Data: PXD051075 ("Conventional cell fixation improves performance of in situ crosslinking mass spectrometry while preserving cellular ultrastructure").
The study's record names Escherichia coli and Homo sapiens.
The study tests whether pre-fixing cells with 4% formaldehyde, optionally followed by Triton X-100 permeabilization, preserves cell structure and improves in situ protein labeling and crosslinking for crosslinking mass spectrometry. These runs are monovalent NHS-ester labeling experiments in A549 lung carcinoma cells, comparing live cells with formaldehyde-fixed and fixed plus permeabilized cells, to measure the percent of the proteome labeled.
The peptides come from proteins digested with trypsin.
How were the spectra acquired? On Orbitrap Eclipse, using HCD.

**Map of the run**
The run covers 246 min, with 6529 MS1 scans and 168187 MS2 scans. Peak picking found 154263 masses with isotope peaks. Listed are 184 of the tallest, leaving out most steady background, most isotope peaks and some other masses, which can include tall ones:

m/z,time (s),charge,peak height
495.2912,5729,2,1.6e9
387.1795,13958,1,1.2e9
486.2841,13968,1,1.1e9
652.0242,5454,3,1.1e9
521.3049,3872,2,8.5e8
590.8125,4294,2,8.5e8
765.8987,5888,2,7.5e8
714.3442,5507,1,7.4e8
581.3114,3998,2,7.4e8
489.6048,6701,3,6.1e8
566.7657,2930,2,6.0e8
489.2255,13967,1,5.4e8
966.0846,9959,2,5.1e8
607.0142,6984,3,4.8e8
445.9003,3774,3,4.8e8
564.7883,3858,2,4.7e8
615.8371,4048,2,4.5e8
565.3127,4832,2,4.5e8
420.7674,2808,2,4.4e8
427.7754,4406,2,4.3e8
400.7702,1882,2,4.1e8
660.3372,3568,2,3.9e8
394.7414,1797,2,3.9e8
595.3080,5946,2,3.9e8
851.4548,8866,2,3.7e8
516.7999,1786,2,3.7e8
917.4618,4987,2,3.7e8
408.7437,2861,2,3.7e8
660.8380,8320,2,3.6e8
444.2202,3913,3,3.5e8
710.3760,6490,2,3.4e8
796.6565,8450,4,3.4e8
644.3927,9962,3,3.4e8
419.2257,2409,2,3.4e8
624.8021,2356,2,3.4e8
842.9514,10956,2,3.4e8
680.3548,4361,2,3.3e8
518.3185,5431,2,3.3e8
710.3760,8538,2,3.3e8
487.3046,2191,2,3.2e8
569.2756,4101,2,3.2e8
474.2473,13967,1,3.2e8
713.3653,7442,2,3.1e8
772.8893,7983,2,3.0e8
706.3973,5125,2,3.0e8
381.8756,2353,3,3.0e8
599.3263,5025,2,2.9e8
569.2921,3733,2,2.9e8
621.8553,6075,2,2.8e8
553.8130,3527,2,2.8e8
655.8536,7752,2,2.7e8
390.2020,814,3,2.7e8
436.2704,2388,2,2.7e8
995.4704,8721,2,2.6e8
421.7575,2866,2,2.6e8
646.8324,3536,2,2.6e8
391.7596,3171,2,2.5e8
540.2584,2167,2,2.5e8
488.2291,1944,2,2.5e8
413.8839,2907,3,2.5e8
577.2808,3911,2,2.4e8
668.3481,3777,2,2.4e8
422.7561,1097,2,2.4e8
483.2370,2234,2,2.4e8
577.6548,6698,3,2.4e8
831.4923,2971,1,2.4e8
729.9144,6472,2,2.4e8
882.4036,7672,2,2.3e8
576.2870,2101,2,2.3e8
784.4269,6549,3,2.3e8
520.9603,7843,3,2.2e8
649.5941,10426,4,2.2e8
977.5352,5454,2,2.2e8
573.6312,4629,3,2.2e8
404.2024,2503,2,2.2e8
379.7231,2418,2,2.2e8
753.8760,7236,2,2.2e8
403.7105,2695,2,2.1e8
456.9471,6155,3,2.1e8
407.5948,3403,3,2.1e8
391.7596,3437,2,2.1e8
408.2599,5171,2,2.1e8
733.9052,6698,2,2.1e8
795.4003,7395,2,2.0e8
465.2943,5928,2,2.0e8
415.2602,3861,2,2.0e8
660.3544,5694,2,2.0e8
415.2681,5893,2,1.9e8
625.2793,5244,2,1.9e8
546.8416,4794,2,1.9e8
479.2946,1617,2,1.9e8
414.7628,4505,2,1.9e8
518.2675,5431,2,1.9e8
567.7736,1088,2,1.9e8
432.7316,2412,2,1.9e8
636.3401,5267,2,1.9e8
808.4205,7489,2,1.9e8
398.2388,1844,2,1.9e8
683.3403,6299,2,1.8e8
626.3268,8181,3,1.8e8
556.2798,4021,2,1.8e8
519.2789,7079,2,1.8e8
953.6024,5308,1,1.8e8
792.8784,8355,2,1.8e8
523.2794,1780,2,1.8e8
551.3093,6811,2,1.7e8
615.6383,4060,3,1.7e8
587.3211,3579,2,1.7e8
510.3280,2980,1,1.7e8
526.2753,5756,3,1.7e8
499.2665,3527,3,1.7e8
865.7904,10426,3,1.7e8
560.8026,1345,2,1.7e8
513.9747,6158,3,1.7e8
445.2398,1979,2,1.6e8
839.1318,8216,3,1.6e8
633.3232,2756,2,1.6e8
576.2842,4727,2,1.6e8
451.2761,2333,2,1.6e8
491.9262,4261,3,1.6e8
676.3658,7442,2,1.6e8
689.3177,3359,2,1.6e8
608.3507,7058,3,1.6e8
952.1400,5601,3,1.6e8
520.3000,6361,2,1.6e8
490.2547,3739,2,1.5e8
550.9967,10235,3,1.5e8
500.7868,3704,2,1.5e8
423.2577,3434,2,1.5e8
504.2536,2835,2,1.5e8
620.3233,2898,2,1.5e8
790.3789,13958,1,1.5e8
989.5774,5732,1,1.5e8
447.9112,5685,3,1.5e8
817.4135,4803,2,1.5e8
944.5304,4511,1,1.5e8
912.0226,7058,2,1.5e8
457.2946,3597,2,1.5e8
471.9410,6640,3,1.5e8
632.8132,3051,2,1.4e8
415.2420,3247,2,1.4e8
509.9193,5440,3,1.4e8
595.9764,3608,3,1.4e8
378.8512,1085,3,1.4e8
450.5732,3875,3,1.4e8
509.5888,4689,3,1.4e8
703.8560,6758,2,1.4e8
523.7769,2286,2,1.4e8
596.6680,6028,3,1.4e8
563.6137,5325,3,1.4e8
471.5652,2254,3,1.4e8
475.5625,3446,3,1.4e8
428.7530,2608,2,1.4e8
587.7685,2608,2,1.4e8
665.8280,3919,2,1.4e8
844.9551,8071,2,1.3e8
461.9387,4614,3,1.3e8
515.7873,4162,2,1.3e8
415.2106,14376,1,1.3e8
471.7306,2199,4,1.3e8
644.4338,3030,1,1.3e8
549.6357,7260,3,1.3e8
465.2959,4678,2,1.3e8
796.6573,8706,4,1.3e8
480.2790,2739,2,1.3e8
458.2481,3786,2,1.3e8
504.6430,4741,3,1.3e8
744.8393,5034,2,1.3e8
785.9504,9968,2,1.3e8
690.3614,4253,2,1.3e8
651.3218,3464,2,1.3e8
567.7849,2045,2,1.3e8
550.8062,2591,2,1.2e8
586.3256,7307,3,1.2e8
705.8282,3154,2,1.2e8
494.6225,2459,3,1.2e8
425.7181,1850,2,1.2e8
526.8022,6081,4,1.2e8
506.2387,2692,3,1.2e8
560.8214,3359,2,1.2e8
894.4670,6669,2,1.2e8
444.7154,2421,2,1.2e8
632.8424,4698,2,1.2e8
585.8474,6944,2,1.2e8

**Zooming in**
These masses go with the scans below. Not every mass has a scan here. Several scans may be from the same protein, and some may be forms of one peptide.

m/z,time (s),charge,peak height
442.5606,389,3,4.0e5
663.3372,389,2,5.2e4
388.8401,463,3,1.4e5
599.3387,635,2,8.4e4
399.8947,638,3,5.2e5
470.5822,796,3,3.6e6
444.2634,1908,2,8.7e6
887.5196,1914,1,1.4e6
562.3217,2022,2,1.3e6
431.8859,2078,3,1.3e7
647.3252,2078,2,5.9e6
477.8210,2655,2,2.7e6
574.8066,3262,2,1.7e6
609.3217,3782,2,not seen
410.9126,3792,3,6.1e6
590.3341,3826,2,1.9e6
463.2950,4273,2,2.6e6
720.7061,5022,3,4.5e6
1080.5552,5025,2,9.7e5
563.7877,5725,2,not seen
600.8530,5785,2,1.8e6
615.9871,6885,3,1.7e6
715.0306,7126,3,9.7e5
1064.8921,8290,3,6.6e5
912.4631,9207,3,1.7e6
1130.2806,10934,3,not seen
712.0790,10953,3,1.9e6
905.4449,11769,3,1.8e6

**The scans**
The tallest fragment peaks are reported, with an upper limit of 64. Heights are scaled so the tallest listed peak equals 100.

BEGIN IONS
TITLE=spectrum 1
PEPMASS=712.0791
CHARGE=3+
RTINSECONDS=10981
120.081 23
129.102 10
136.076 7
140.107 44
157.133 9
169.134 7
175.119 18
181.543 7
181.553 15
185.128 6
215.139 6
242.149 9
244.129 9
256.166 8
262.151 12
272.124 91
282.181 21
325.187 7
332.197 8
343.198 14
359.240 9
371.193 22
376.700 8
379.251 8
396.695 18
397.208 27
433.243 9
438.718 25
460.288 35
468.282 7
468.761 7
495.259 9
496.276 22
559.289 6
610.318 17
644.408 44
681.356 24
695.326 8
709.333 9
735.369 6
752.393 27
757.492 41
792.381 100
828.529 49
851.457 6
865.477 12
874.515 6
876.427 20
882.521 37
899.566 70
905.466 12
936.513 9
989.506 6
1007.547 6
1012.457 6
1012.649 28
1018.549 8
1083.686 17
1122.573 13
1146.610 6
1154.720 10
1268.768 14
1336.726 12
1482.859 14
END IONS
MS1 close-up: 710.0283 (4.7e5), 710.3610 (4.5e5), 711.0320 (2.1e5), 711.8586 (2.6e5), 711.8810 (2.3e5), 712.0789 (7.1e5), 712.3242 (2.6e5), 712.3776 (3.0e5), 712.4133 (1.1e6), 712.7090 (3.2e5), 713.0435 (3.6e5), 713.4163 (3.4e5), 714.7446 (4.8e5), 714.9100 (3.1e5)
Proposed peptide: unknown

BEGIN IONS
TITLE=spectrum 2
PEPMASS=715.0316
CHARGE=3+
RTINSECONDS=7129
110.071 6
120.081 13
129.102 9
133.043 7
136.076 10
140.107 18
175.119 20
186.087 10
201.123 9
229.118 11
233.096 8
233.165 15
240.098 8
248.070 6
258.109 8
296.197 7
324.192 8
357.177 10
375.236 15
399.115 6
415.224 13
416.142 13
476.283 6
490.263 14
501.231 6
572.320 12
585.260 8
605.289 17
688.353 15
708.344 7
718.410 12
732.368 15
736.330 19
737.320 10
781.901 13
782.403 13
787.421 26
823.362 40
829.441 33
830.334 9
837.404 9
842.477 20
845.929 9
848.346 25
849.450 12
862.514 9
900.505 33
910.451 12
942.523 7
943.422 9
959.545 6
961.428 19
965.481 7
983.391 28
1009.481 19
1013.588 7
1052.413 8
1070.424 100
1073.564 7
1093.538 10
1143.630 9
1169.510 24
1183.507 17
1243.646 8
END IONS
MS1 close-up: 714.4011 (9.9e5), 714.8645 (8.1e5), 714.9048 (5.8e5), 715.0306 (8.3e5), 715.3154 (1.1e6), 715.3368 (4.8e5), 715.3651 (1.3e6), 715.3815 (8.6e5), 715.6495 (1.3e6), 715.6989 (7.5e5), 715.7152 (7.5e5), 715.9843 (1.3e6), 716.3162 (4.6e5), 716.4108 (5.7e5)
Proposed peptide: [Gln->pyro-Glu]-QLVEQVEQIQKEQNYQR
ID confidence: 0.99
Fragment assignments: 136.08 imm Y | 175.12 y1 | 296.20 a3 | 324.19 b3 | 708.34 y5 | 732.37 y11(2+) | 781.90 y12(2+) | 782.40 b13(2+) | 845.93 y13(2+) | 910.45 y14(2+) | 965.48 y7 | 1093.54 y8
Another precursor seems to contribute: MTVDESGQLISC[Carbamidomethyl]SMDDTVR (3+), giving 233.10 b2 | 375.24 y3 | 490.26 y4 | 605.29 y5 | 736.33 y6 | 823.36 y7 | 848.35 b8 | 961.43 b9 | 983.39 y8 | 1070.42 y9 | 1183.51 y10

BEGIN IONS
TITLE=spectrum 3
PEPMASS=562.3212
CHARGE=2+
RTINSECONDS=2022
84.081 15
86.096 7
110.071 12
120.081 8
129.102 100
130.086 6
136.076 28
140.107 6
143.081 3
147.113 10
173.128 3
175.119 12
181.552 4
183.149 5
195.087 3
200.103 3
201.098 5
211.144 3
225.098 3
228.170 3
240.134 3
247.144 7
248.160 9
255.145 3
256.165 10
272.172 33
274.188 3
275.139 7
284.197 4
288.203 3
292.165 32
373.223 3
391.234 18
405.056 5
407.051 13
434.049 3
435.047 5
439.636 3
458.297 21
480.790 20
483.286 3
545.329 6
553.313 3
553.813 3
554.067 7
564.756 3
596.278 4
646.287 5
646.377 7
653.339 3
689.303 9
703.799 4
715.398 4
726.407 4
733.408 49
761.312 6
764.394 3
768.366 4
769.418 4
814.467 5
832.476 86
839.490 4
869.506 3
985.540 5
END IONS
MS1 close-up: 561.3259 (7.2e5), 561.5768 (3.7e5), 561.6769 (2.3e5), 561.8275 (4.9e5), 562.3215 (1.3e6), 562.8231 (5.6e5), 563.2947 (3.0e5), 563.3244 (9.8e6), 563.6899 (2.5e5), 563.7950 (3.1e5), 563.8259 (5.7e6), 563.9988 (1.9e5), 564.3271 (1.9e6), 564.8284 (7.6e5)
Proposed peptide: YKVSTSPLTK
ID confidence: 0.99
Fragment assignments: 84.08 imm K-NH3 | 86.10 imm L/I | 129.10 y1-H2O | 130.09 y1-NH3 | 136.08 imm Y | 147.11 y1 | 183.15 int PL-CO | 211.14 int PL | 228.17 int KV | 248.16 y2 | 275.14 b2-NH3 | 292.17 b2 | 373.22 b3-H2O | 391.23 b3 | 458.30 y4 | 480.79 y9(2+) | 545.33 y5 | 553.31 precursor-H2O(2+) | 553.81 precursor-NH3(2+) | 646.38 y6 | 715.40 y7-H2O | 733.41 y7 | 814.47 y8-H2O | 832.48 y8

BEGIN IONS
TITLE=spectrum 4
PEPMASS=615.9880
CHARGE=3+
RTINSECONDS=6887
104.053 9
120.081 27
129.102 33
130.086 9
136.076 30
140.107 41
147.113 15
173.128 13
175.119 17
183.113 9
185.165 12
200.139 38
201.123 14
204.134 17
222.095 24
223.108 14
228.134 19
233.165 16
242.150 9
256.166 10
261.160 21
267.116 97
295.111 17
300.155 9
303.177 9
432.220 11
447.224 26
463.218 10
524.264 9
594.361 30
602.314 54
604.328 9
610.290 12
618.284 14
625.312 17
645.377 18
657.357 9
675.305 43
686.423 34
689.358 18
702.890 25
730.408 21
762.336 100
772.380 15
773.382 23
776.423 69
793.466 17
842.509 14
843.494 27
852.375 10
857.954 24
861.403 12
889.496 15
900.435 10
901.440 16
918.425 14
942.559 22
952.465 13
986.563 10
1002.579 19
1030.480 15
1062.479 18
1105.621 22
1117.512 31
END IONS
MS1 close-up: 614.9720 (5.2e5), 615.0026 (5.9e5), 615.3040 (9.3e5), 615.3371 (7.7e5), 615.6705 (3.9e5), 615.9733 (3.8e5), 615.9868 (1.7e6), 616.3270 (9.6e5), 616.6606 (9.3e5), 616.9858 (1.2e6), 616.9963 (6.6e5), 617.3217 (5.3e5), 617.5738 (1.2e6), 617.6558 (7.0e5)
Proposed peptide: MYFDK[Propionyl]YVLKPATEGK
ID confidence: 0.90
Fragment assignments: 104.05 imm M | 120.08 imm F | 129.10 y1-H2O | 130.09 y1-NH3 | 136.08 imm Y | 147.11 y1 | 204.13 y2 | 267.12 a2 | 295.11 b2 | 447.22 int FDK[Propionyl] | 463.22 int DK[Propionyl]Y | 602.31 y6 | 610.29 int YFDK[Propionyl] | 645.38 y11(2+) | 702.89 y12(2+) | 730.41 y7 | 776.42 y13(2+) | 843.49 y8 | 857.95 y14(2+) | 942.56 y9 | 1105.62 y10

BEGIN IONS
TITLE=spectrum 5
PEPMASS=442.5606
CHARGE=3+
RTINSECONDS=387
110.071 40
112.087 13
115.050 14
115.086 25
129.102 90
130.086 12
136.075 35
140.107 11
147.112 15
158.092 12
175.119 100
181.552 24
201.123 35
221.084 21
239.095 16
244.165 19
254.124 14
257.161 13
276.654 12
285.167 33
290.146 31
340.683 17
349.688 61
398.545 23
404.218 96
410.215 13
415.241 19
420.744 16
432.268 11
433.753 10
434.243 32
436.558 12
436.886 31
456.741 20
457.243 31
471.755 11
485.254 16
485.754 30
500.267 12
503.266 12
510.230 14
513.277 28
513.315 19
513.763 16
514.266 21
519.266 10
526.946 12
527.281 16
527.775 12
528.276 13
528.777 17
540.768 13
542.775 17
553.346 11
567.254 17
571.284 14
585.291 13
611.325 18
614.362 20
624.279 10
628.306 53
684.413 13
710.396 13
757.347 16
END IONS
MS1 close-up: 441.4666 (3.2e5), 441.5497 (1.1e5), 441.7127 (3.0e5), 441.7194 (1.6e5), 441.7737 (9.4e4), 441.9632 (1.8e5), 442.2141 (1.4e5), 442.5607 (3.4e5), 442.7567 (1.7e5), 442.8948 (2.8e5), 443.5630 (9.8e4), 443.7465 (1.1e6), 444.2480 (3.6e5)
Proposed peptide: DLRQDEHTRR
ID confidence: 0.99
Fragment assignments: 110.07 imm H | 112.09 imm R-NH3 | 158.09 y1-NH3 | 175.12 y1 | 201.12 a2 | 276.65 y4-NH3(2+) | 285.17 y4(2+) | 340.68 y5-H2O(2+) | 349.69 y5(2+) | 404.22 y9(3+) | 415.24 y3-NH3 | 432.27 y3 | 436.56 precursor-H2O(3+) | 436.89 precursor-NH3(3+) | 513.28 b4 | 540.77 y8-NH3(2+) | 628.31 b5 | 757.35 b6

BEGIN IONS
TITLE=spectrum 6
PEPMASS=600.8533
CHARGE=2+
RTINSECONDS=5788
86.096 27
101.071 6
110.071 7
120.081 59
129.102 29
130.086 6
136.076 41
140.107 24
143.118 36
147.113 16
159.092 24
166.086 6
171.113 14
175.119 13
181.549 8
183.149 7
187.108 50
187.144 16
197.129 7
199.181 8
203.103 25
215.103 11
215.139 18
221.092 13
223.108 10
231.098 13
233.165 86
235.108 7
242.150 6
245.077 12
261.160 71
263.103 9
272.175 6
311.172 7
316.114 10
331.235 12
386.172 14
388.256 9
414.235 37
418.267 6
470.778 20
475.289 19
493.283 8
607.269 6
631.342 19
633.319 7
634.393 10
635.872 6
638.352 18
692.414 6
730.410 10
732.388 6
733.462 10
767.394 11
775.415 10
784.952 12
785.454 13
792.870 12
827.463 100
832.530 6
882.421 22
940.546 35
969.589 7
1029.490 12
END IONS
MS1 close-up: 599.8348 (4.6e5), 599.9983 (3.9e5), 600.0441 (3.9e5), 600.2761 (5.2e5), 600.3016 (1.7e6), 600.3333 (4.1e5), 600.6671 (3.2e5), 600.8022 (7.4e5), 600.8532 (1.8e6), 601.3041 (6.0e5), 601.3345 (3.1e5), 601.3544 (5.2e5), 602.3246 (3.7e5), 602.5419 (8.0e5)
Proposed peptide: FILPVNEGK[Propionyl]K
ID confidence: 0.90
Fragment assignments: 86.10 imm L/I | 120.08 imm F | 129.10 y1-H2O | 130.09 y1-NH3 | 147.11 y1 | 197.13 int PV | 233.17 a2 | 242.15 int GK[Propionyl] | 261.16 b2 | 311.17 int PVN | 331.24 y2 | 388.26 y3 | 414.24 y7(2+) | 470.78 y8(2+) | 631.34 y5 | 730.41 y6 | 827.46 y7 | 940.55 y8

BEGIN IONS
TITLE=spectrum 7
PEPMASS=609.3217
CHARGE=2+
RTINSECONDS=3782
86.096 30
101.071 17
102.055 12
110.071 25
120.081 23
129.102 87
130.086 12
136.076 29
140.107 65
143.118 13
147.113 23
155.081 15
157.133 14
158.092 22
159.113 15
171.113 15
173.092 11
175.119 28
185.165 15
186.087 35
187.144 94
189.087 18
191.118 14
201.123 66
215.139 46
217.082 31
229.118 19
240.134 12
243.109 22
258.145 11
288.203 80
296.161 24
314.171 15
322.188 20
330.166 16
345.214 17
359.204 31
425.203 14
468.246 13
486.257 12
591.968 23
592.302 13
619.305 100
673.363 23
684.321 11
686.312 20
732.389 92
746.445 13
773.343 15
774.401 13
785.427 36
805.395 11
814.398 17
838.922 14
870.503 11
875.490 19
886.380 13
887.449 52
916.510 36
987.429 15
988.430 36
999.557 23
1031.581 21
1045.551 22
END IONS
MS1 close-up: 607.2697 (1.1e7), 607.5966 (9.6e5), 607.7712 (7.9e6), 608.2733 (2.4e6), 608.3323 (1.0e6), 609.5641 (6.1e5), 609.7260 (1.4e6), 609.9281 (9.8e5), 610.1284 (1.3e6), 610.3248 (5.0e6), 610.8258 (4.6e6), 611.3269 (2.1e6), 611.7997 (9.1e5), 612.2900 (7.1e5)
Proposed peptide: ATEK[Propionyl]ISEDLR
ID confidence: 0.90
Fragment assignments: 86.10 imm L/I | 102.06 imm E | 155.08 b2-H2O | 158.09 y1-NH3 | 173.09 b2 | 175.12 y1 | 288.20 y2 | 330.17 int ISE | 468.25 b4-H2O | 486.26 b4 | 619.31 y5 | 732.39 y6 | 916.51 y7 | 1045.55 y8

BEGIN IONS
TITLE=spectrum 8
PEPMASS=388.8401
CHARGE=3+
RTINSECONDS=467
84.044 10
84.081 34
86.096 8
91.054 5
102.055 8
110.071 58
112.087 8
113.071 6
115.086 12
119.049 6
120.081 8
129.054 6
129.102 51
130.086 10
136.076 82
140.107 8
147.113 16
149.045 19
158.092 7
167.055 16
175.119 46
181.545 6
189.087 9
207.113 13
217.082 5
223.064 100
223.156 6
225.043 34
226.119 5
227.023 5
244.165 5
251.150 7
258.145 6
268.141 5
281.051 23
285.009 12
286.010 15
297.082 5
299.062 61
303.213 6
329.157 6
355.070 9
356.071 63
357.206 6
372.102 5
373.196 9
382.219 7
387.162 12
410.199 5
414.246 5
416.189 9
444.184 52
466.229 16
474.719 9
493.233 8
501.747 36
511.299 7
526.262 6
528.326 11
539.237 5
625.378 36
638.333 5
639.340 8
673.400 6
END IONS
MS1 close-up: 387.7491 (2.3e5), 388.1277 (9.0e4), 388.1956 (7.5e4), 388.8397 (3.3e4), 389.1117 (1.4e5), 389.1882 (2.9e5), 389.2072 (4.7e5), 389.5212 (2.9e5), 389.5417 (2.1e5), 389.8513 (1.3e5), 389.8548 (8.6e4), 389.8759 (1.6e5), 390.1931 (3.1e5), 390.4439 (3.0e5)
Proposed peptide: SEEGRDMANR
ID confidence: 0.90
Fragment assignments: 84.04 imm E-H2O | 102.06 imm E | 112.09 imm R-NH3 | 158.09 y1-NH3 | 175.12 y1 | 189.09 a2 | 217.08 b2 | 410.20 y7(2+) | 474.72 y8(2+) | 539.24 y9(2+)
Another precursor seems to contribute: DDRGPPQRPK (3+), giving 147.11 y1 | 244.17 y2 | 387.16 b3 | 444.18 b4 | 528.33 y4 | 625.38 y5

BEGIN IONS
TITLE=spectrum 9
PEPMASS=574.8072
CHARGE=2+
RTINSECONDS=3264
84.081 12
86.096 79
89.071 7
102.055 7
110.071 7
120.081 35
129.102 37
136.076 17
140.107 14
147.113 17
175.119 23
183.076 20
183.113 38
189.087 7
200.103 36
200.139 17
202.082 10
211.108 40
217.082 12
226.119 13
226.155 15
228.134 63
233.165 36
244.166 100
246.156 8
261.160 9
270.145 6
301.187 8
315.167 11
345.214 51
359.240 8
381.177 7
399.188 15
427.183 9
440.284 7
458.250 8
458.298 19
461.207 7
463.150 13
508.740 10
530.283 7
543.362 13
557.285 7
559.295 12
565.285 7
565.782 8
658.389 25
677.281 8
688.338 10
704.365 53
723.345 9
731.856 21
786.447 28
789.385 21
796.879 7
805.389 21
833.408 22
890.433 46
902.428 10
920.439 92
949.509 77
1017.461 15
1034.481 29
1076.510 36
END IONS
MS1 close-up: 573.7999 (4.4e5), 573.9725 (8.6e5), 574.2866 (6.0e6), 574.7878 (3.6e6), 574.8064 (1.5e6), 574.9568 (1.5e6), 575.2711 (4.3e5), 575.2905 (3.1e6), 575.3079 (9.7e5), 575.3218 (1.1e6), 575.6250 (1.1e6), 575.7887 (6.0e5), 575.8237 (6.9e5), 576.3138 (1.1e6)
Proposed peptide: AQYQDK[Propionyl]LAR
ID confidence: 0.90
Fragment assignments: 86.10 imm L/I | 136.08 imm Y | 175.12 y1 | 183.08 b2-NH3 | 200.10 b2 | 246.16 y2 | 359.24 y3 | 530.28 y8-H2O(2+) | 543.36 y4 | 658.39 y5 | 786.45 y6 | 949.51 y7

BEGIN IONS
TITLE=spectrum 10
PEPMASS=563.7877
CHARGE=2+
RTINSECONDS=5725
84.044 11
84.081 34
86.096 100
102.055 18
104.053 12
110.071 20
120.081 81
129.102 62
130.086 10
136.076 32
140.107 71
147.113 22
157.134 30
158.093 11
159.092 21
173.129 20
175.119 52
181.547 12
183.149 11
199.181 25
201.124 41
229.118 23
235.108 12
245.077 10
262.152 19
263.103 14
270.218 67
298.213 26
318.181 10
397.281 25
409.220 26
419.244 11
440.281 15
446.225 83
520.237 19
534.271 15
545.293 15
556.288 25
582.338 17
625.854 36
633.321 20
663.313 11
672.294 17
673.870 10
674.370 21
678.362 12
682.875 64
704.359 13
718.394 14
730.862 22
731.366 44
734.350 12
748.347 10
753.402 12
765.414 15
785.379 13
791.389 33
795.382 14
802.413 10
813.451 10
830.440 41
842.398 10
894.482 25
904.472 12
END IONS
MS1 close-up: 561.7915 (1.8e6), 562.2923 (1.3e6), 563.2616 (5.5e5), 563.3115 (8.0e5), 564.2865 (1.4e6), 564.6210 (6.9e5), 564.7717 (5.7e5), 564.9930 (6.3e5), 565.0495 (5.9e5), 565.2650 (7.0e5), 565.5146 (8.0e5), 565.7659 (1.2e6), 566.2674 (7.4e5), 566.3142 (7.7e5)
Proposed peptide: unidentified

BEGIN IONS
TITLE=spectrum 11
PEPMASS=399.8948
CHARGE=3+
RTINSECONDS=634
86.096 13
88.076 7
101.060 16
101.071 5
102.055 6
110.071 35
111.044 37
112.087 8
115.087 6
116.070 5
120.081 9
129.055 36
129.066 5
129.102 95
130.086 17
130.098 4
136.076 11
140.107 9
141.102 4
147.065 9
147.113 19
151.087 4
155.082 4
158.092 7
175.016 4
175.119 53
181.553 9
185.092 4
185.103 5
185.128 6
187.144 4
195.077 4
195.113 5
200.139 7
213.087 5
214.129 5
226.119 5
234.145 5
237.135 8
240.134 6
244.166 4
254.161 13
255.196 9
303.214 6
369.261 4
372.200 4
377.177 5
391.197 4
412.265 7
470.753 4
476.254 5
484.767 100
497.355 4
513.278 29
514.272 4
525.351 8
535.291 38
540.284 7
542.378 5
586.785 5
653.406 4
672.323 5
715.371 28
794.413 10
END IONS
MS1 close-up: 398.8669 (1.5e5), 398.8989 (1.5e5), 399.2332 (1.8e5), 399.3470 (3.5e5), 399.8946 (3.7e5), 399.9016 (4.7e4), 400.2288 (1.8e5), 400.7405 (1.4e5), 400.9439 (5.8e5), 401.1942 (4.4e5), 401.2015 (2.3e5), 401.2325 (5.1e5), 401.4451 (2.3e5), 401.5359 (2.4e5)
Proposed peptide: KTPRPQLSDR
ID confidence: 0.99
Fragment assignments: 86.10 imm L/I | 101.07 imm Q | 112.09 imm R-NH3 | 158.09 y1-NH3 | 175.12 y1 | 377.18 y3 | 476.25 y8-NH3(2+) | 484.77 y8(2+) | 535.29 y9(2+) | 715.37 y6

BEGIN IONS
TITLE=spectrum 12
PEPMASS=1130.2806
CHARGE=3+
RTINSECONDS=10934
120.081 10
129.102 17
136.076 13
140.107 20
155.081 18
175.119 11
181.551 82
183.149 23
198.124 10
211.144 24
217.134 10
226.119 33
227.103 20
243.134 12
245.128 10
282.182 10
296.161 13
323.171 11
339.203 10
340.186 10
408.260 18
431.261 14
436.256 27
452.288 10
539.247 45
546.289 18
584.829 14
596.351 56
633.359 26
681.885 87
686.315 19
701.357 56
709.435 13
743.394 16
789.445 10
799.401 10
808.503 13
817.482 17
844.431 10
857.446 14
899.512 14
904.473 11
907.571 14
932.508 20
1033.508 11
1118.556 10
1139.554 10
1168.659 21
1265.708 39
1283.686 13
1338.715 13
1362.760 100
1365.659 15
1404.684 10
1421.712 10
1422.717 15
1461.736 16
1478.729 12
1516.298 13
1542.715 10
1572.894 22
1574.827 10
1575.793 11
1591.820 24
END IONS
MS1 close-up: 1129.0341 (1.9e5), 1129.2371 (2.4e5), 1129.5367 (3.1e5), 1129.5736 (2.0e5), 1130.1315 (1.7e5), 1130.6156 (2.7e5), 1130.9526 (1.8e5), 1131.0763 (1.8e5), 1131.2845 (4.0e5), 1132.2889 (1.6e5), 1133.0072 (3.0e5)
Proposed peptide: GIPLATGDTSPEPELLPGAPLPPPK[Carbamidomethyl]EVINGNIK
ID confidence: 0.30
Alternative assignments: none of these [0.70]
Fragment assignments: 129.10 y1-H2O | 226.12 int PGA | 282.18 int PLA | 323.17 int PGAP | 339.20 int LPGA | 340.19 int PEL | 431.26 y4 | 436.26 int PGAPL | 452.29 b5 | 584.83 y10(2+) | 633.36 y11(2+) | 681.89 y12(2+) | 899.51 y17(2+) | 1139.55 b12 | 1168.66 y10 | 1265.71 y11 | 1362.76 y12 | 1365.66 b14 | 1478.73 b15 | 1572.89 y14 | 1591.82 b16

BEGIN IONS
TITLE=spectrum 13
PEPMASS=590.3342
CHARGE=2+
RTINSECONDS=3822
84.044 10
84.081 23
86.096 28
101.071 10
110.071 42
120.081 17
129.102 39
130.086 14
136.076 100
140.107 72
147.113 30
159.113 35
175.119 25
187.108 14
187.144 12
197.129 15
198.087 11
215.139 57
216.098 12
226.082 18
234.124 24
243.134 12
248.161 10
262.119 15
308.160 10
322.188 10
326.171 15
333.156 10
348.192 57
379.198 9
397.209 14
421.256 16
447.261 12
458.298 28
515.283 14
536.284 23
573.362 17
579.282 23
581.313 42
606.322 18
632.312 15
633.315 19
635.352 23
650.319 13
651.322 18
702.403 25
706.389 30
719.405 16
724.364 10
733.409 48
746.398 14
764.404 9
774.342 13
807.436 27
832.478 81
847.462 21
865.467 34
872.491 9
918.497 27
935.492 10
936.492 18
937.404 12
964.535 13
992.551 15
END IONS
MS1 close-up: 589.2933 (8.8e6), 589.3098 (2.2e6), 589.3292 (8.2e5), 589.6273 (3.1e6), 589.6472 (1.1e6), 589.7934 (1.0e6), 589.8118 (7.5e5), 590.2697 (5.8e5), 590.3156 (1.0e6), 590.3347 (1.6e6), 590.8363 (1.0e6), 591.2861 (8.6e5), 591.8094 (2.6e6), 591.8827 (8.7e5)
Relative to scan 3, this peptide measures about 56.03 Da heavier. Shared peaks include scan 3's y1, y2, y4, y7 and y8. Shifted by that mass: that scan's b2 to 348.19, b3 to 447.26.
Proposed peptide: YK[Propionyl]VSTSPLTK
ID confidence: 0.90
Fragment assignments: 84.08 imm K-NH3 | 86.10 imm L/I | 129.10 y1-H2O | 130.09 y1-NH3 | 136.08 imm Y | 147.11 y1 | 248.16 y2 | 348.19 b2 | 447.26 b3 | 458.30 y4 | 733.41 y7 | 832.48 y8

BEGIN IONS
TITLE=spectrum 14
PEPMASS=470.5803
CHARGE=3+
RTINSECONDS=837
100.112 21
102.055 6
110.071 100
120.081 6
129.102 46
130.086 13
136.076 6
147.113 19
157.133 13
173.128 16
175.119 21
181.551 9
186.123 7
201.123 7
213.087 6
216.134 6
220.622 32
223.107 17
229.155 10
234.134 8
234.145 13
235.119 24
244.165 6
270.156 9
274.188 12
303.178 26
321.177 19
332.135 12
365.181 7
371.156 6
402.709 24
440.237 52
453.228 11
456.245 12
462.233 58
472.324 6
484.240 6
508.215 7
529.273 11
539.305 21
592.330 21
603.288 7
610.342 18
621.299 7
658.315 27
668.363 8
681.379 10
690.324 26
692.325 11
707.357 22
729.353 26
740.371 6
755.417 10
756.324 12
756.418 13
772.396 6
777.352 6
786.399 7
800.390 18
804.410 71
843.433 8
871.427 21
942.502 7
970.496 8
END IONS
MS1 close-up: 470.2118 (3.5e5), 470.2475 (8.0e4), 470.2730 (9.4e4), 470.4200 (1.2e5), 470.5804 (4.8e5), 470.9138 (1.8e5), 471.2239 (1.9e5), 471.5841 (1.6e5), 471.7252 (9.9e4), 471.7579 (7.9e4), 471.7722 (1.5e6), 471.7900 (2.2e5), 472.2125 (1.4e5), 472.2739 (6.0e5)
Proposed peptide: TRAEAEAAAVHGAR
ID confidence: 0.99
Fragment assignments: 102.06 imm E | 110.07 imm H | 175.12 y1 | 220.62 y4(2+) | 270.16 y5(2+) | 303.18 y3 | 365.18 b7(2+) | 440.24 y4 | 529.27 b5 | 539.31 y5 | 610.34 y6 | 658.32 b6 | 681.38 y7 | 729.35 b7 | 772.40 a8 | 800.39 b8 | 843.43 a9 | 871.43 b9 | 942.50 a10 | 970.50 b10

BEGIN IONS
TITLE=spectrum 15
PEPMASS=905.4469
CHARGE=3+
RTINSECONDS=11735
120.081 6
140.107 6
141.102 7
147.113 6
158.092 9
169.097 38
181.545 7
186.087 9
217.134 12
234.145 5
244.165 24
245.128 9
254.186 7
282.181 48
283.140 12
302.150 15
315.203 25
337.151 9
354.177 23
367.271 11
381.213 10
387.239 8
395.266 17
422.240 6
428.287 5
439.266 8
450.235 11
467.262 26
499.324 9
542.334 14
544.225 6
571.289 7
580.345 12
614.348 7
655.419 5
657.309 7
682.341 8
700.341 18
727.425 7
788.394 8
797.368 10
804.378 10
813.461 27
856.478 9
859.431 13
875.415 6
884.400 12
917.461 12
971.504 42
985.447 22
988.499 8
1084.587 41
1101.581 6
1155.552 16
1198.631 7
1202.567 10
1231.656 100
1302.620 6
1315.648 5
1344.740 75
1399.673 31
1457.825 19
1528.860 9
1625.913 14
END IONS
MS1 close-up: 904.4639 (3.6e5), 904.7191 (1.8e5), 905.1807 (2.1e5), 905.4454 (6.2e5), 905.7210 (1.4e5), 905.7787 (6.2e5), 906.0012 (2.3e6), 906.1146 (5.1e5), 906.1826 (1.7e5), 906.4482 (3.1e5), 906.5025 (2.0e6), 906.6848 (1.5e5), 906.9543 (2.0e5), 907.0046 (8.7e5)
Proposed peptide: no confident match
Several fragments fit a peptide of similar m/z: NAPAIIFIDELDAIAPK (2+), giving 147.11 y1 | 186.09 b2 | 244.17 y2 | 283.14 b3 | 315.20 y3 | 354.18 b4 | 428.29 y4 | 467.26 b5 | 499.32 y5 | 580.35 b6 | 614.35 y6 | 856.48 y8 | 971.50 y9 | 1084.59 y10 | 1231.66 y11 | 1344.74 y12 | 1457.83 y13 | 1528.86 y14 | 1625.91 y15

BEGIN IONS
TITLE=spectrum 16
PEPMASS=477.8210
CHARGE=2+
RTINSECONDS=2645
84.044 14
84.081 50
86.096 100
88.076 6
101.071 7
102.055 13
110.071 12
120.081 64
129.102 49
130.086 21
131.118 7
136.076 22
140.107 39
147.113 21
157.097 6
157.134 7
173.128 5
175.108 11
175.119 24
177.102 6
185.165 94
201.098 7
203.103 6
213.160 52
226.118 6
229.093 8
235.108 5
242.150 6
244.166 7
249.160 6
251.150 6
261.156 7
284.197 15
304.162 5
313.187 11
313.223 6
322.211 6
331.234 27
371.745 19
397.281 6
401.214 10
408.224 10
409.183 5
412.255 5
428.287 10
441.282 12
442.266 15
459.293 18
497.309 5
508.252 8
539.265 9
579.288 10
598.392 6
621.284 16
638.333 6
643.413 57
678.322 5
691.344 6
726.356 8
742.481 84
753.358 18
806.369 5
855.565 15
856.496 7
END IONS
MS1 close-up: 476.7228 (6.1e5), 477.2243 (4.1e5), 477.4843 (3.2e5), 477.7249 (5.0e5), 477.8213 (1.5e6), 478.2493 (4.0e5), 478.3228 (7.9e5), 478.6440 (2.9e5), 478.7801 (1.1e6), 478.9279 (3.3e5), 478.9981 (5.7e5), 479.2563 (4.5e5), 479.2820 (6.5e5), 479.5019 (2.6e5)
Proposed peptide: VIVATPKVK
ID confidence: 0.55
Alternative assignments: none of these [0.45]
Fragment assignments: 84.08 imm K-NH3 | 86.10 imm L/I | 129.10 y1-H2O | 130.09 y1-NH3 | 147.11 y1 | 185.17 a2 | 213.16 b2 | 284.20 int IVA | 322.21 y6(2+) | 371.75 y7(2+) | 428.29 y8(2+) | 643.41 y6 | 742.48 y7 | 855.57 y8
Another precursor seems to contribute: TTDVMFGGK (2+), giving 203.10 b2 | 261.16 y3 | 408.22 y4 | 539.27 y5 | 638.33 y6 | 753.36 y7

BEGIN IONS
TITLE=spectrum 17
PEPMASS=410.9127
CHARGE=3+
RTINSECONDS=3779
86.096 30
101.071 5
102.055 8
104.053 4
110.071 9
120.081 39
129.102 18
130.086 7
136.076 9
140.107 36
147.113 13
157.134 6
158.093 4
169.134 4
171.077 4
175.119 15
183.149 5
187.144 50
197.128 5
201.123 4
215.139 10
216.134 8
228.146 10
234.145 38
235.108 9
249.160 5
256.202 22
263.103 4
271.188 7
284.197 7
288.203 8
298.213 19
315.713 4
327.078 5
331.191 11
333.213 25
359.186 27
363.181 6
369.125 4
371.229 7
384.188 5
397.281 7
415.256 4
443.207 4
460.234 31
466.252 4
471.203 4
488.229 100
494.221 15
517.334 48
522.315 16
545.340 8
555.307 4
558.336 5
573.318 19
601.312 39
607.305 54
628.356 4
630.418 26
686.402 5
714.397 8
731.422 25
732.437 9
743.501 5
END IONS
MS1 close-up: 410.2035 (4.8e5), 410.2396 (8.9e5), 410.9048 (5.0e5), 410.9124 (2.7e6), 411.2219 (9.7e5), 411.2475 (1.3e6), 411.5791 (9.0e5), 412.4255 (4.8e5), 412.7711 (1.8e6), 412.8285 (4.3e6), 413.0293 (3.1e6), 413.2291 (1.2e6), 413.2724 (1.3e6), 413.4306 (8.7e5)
Proposed peptide: EMARILKELK
ID confidence: 0.90
Fragment assignments: 86.10 imm L/I | 102.06 a1 | 104.05 imm M | 129.10 y1-H2O | 130.09 y1-NH3 | 147.11 y1 | 315.71 y5(2+) | 359.19 int MAR | 371.23 y3-H2O | 460.23 a4 | 471.20 b4-NH3 | 488.23 b4 | 517.33 y4 | 573.32 a5 | 601.31 b5 | 630.42 y5 | 686.40 a6 | 714.40 b6 | 743.50 y6

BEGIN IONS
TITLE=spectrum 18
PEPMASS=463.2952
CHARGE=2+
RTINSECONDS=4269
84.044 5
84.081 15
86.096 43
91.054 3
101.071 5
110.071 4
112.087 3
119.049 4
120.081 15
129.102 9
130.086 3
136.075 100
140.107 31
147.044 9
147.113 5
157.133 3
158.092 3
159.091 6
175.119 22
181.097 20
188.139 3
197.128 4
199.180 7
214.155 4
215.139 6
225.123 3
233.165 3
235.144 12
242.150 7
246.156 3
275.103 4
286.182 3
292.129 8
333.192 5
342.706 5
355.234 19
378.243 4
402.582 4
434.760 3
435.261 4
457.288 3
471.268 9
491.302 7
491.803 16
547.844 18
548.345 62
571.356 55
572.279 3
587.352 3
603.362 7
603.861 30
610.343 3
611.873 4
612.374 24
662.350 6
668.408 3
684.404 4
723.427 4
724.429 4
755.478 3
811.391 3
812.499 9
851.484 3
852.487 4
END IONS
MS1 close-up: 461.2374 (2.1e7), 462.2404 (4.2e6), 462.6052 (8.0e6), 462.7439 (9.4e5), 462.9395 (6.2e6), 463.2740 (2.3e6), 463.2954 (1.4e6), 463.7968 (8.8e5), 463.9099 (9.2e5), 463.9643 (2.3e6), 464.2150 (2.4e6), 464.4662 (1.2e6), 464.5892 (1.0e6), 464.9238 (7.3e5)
Proposed peptide: LGK[Propionyl]PSLVR
ID confidence: 0.90
Fragment assignments: 86.10 imm L/I | 112.09 imm R-NH3 | 158.09 y1-NH3 | 175.12 y1 | 286.18 y5(2+) | 355.23 b3 | 378.24 y6(2+) | 435.26 b4-NH3 | 571.36 y5 | 755.48 y6 | 812.50 y7

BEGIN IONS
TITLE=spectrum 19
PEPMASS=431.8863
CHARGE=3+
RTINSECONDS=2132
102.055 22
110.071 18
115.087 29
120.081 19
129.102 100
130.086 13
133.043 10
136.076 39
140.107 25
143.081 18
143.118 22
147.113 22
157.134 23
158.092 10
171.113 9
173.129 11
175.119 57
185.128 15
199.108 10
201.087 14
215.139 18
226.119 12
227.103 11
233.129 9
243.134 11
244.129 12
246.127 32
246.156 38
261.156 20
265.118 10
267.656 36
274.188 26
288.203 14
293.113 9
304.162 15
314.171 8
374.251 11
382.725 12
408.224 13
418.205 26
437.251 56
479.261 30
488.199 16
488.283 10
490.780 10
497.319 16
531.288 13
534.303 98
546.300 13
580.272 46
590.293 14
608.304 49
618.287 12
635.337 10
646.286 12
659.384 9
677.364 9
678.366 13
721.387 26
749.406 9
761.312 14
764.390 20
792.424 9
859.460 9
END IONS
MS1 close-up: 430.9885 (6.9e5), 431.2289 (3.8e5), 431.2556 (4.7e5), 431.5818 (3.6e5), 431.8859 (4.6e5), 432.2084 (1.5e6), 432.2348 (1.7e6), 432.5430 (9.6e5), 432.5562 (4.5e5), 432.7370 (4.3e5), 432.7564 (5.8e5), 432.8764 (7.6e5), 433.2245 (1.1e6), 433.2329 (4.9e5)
Proposed peptide: AAYEAELGDARK
ID confidence: 0.85
Alternative assignments: none of these [0.15]
Fragment assignments: 102.06 imm E | 115.09 a2 | 129.10 y1-H2O | 130.09 y1-NH3 | 136.08 imm Y | 143.08 b2 | 147.11 y1 | 374.25 y3 | 546.30 y5 | 659.38 y6 | 859.46 y8
Another precursor seems to contribute: AAIEAFNK (2+), giving 261.16 y2 | 408.22 y3 | 479.26 y4 | 608.30 y5 | 721.39 y6 | 792.42 y7

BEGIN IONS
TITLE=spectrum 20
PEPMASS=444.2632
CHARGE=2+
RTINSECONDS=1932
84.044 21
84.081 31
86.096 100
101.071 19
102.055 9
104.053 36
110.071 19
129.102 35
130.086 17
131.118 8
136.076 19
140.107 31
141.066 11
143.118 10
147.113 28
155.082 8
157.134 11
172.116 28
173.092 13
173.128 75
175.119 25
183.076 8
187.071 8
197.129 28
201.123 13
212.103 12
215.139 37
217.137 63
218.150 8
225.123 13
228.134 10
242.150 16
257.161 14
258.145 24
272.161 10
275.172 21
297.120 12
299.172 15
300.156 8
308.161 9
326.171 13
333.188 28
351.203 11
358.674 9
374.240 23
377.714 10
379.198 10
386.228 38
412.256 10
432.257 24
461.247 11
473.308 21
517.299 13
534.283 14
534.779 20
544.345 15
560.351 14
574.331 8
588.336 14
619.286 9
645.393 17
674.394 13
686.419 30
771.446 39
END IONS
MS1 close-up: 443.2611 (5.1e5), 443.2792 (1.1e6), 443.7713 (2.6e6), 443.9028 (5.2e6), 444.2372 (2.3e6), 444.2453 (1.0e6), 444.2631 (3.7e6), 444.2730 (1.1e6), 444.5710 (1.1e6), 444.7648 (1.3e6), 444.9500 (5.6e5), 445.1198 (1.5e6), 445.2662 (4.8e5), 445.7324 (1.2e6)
Proposed peptide: ELTAVVQK
ID confidence: 0.90
Fragment assignments: 84.04 imm E-H2O | 84.08 imm K-NH3 | 86.10 imm L/I | 101.07 imm Q | 102.06 a1 | 129.10 y1-H2O | 130.09 y1-NH3 | 147.11 y1 | 215.14 a2 | 225.12 b2-H2O | 257.16 y2-H2O | 258.15 y2-NH3 | 272.16 int TAV | 275.17 y2 | 326.17 b3-H2O | 374.24 y3 | 473.31 y4 | 544.35 y5 | 645.39 y6

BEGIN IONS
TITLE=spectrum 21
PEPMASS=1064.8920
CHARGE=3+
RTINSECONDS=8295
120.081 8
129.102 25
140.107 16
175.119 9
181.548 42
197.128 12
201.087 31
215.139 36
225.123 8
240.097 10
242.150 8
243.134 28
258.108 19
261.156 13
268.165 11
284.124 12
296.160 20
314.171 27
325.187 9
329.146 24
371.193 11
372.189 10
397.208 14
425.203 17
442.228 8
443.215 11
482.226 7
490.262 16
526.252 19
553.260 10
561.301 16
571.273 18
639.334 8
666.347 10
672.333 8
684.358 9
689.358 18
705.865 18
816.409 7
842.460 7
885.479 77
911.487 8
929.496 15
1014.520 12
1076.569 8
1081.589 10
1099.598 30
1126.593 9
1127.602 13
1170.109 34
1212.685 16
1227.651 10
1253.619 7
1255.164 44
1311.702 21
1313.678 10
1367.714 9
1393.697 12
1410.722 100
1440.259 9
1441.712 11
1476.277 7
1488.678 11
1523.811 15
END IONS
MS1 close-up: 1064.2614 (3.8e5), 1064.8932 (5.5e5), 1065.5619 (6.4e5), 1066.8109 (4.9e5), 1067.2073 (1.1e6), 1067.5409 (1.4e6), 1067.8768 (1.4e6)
Proposed peptide: ELAEQLGLSTGEKEK[Propionyl]LPGELEPVQATQNK
ID confidence: 0.45
Alternative assignments: ELAEQLGLSTGEK[Propionyl]EKLPGELEPVQATQNK [0.40]
The fragments leave the site open.
Fragment assignments, taking the likeliest candidate: 129.10 y1-H2O | 197.13 int PV | 201.09 int AE | 215.14 a2 | 225.12 b2-H2O | 240.10 int EQ-H2O | 242.15 int QL | 243.13 b2 | 258.11 int EQ | 261.16 y2 | 268.17 int LPG | 284.12 int PGE | 296.16 b3-H2O | 314.17 b3 | 325.19 int PVQ | 329.15 int AEQ | 371.19 int EQL | 372.19 y3-NH3 | 397.21 int LPGE | 425.20 b4-H2O | 442.23 int LAEQ | 443.22 b4 | 490.26 y4 | 526.25 int PGELE | 553.26 b5-H2O | 561.30 y5 | 571.27 b5 | 666.35 b6-H2O | 672.33 y6-NH3 | 684.36 b6 | 689.36 y6 | 705.87 y13(2+) | 885.48 y8 | 1014.52 y9 | 1126.59 y20(2+) | 1127.60 y10 | 1170.11 y21(2+) | 1255.16 y23(2+) | 1311.70 y24(2+) | 1313.68 y12 | 1393.70 y13-NH3 | 1410.72 y13 | 1440.26 y26(2+) | 1523.81 y14

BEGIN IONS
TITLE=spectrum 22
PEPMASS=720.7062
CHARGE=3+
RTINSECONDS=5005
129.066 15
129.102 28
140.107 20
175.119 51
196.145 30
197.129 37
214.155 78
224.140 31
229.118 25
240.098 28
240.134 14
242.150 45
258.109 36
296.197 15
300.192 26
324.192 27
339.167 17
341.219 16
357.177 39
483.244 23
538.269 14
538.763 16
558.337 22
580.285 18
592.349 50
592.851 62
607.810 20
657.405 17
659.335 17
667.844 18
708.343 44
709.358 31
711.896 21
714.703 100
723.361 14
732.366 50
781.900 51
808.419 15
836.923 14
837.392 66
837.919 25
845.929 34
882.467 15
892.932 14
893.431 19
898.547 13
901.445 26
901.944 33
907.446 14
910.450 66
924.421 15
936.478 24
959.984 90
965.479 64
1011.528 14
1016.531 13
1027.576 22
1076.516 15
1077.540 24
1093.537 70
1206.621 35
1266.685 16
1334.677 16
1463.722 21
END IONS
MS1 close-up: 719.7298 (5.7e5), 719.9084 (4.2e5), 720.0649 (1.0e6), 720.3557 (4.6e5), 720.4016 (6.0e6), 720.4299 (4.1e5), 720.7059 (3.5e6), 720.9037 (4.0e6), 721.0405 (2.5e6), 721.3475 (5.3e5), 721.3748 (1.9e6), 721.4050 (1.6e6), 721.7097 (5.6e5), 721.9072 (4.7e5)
Against scan 2, the neutral mass is about 17.02 Da heavier. Recurring here: scan 2's y1, y5, y7, y8, y11(2+), y12(2+), y13(2+) and y14(2+). Moved by the same mass: that scan's b3 to 341.22.
Proposed peptide: QLVEQVEQIQKEQNYQR
ID confidence: 0.99
Fragment assignments: 175.12 y1 | 214.16 a2 | 224.14 b2-H2O | 229.12 int VE | 240.10 int EQ-H2O | 242.15 b2 | 258.11 int EQ | 324.19 b3-NH3 | 339.17 int VEQ-H2O | 341.22 b3 | 357.18 int VEQ | 483.24 y7(2+) | 538.27 y8-H2O(2+) | 538.76 y8-NH3(2+) | 580.29 y4 | 659.34 y10-NH3(2+) | 667.84 y10(2+) | 708.34 y5 | 714.70 precursor-H2O(3+) | 723.36 y11-H2O(2+) | 732.37 y11(2+) | 781.90 y12(2+) | 808.42 b7-H2O | 836.92 y13-H2O(2+) | 837.39 y6 | 845.93 y13(2+) | 901.45 y14-H2O(2+) | 901.94 y14-NH3(2+) | 910.45 y14(2+) | 936.48 b8-H2O | 959.98 y15(2+) | 965.48 y7 | 1016.53 y16(2+) | 1076.52 y8-NH3 | 1093.54 y8 | 1206.62 y9 | 1334.68 y10 | 1463.72 y11

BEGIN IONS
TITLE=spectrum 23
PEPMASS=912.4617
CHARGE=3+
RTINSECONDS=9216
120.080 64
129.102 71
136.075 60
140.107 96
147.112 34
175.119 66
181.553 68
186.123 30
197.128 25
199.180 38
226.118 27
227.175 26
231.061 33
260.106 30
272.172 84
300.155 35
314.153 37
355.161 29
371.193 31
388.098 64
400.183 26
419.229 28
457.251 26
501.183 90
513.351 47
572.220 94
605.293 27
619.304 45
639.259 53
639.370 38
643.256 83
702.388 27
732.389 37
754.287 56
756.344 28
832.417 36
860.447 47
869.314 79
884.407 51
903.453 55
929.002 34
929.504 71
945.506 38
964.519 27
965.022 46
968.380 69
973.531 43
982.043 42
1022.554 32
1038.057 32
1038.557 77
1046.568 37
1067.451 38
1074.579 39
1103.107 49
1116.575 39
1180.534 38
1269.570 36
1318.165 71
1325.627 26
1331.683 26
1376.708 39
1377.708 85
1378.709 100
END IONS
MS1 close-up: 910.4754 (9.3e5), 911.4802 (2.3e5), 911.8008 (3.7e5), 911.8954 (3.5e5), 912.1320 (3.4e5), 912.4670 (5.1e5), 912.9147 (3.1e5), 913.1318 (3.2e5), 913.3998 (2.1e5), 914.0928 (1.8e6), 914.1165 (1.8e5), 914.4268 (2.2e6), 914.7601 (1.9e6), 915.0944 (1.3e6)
Proposed peptide: YAK[Propionyl]DALNLAQMQEQTLQLEQQSK via the M+1 peak
ID confidence: 0.90
Fragment assignments: 129.10 y1-H2O | 136.08 imm Y | 147.11 y1 | 419.23 b3 | 605.29 b5 | 619.30 y5 | 732.39 y6 | 832.42 b7 | 860.45 y7 | 945.51 b8 | 973.53 y8 | 1074.58 y9 | 1331.68 y11

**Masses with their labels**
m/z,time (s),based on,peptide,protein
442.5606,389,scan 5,DLRQDEHTRR,RHOC
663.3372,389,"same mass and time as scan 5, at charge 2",DLRQDEHTRR,RHOC
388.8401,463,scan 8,SEEGRDMANR,RHOC
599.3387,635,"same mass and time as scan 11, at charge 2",KTPRPQLSDR,COQ8B
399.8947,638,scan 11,KTPRPQLSDR,COQ8B
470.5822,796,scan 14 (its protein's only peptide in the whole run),TRAEAEAAAVHGAR,RBM26 (rests on one peptide)
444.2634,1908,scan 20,ELTAVVQK,RPS3
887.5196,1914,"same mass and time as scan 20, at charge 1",ELTAVVQK,RPS3
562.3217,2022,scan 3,YKVSTSPLTK,TMX2
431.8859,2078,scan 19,AAYEAELGDARK,LMNA
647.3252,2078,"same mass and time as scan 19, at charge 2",AAYEAELGDARK,LMNA
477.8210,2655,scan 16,VIVATPKVK (uncertain),"TTN, if the peptide is right"
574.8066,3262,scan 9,AQYQDK[Propionyl]LAR,ATAD3A (or a close relative)
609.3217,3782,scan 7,ATEK[Propionyl]ISEDLR,ATAD3A (or a close relative)
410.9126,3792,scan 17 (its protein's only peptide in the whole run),EMARILKELK,SLC8A1 (rests on one peptide)
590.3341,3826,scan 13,YK[Propionyl]VSTSPLTK,TMX2
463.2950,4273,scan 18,LGK[Propionyl]PSLVR,ATAD3A (or a close relative)
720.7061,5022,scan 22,QLVEQVEQIQKEQNYQR,TMED9
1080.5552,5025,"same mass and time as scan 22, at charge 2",QLVEQVEQIQKEQNYQR,TMED9
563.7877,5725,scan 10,unknown,-
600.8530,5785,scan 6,FILPVNEGK[Propionyl]K,SBDS
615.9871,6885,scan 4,MYFDK[Propionyl]YVLKPATEGK,ATAD3A
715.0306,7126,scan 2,[Gln->pyro-Glu]-QLVEQVEQIQKEQNYQR,TMED9
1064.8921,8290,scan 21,ELAEQLGLSTGEKEK[Propionyl]LPGELEPVQATQNK (site uncertain),EIF3G
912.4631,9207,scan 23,YAK[Propionyl]DALNLAQMQEQTLQLEQQSK via the M+1 peak,ATAD3A
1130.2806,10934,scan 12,GIPLATGDTSPEPELLPGAPLPPPK[Carbamidomethyl]EVINGNIK (only a guess),"EIF3G, if the peptide is right"
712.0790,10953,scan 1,unknown,-
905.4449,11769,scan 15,unknown,-

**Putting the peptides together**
- Scans 4, 7, 9, 18 and 23: 5 peptides of ATPase family AAA domain-containing protein 3A (ATAD3A, Q9NVI7). These scans cover residues 70-92, 130-138, 279-286, 421-430 and 487-501 of its 586 residues. 3 of the peptides could also come from a close relative.
- Scans 5 and 8: 2 peptides of Rho-related GTP-binding protein RhoC (RHOC, P08134). These scans cover residues 120-129 and 141-150 of its 193 residues.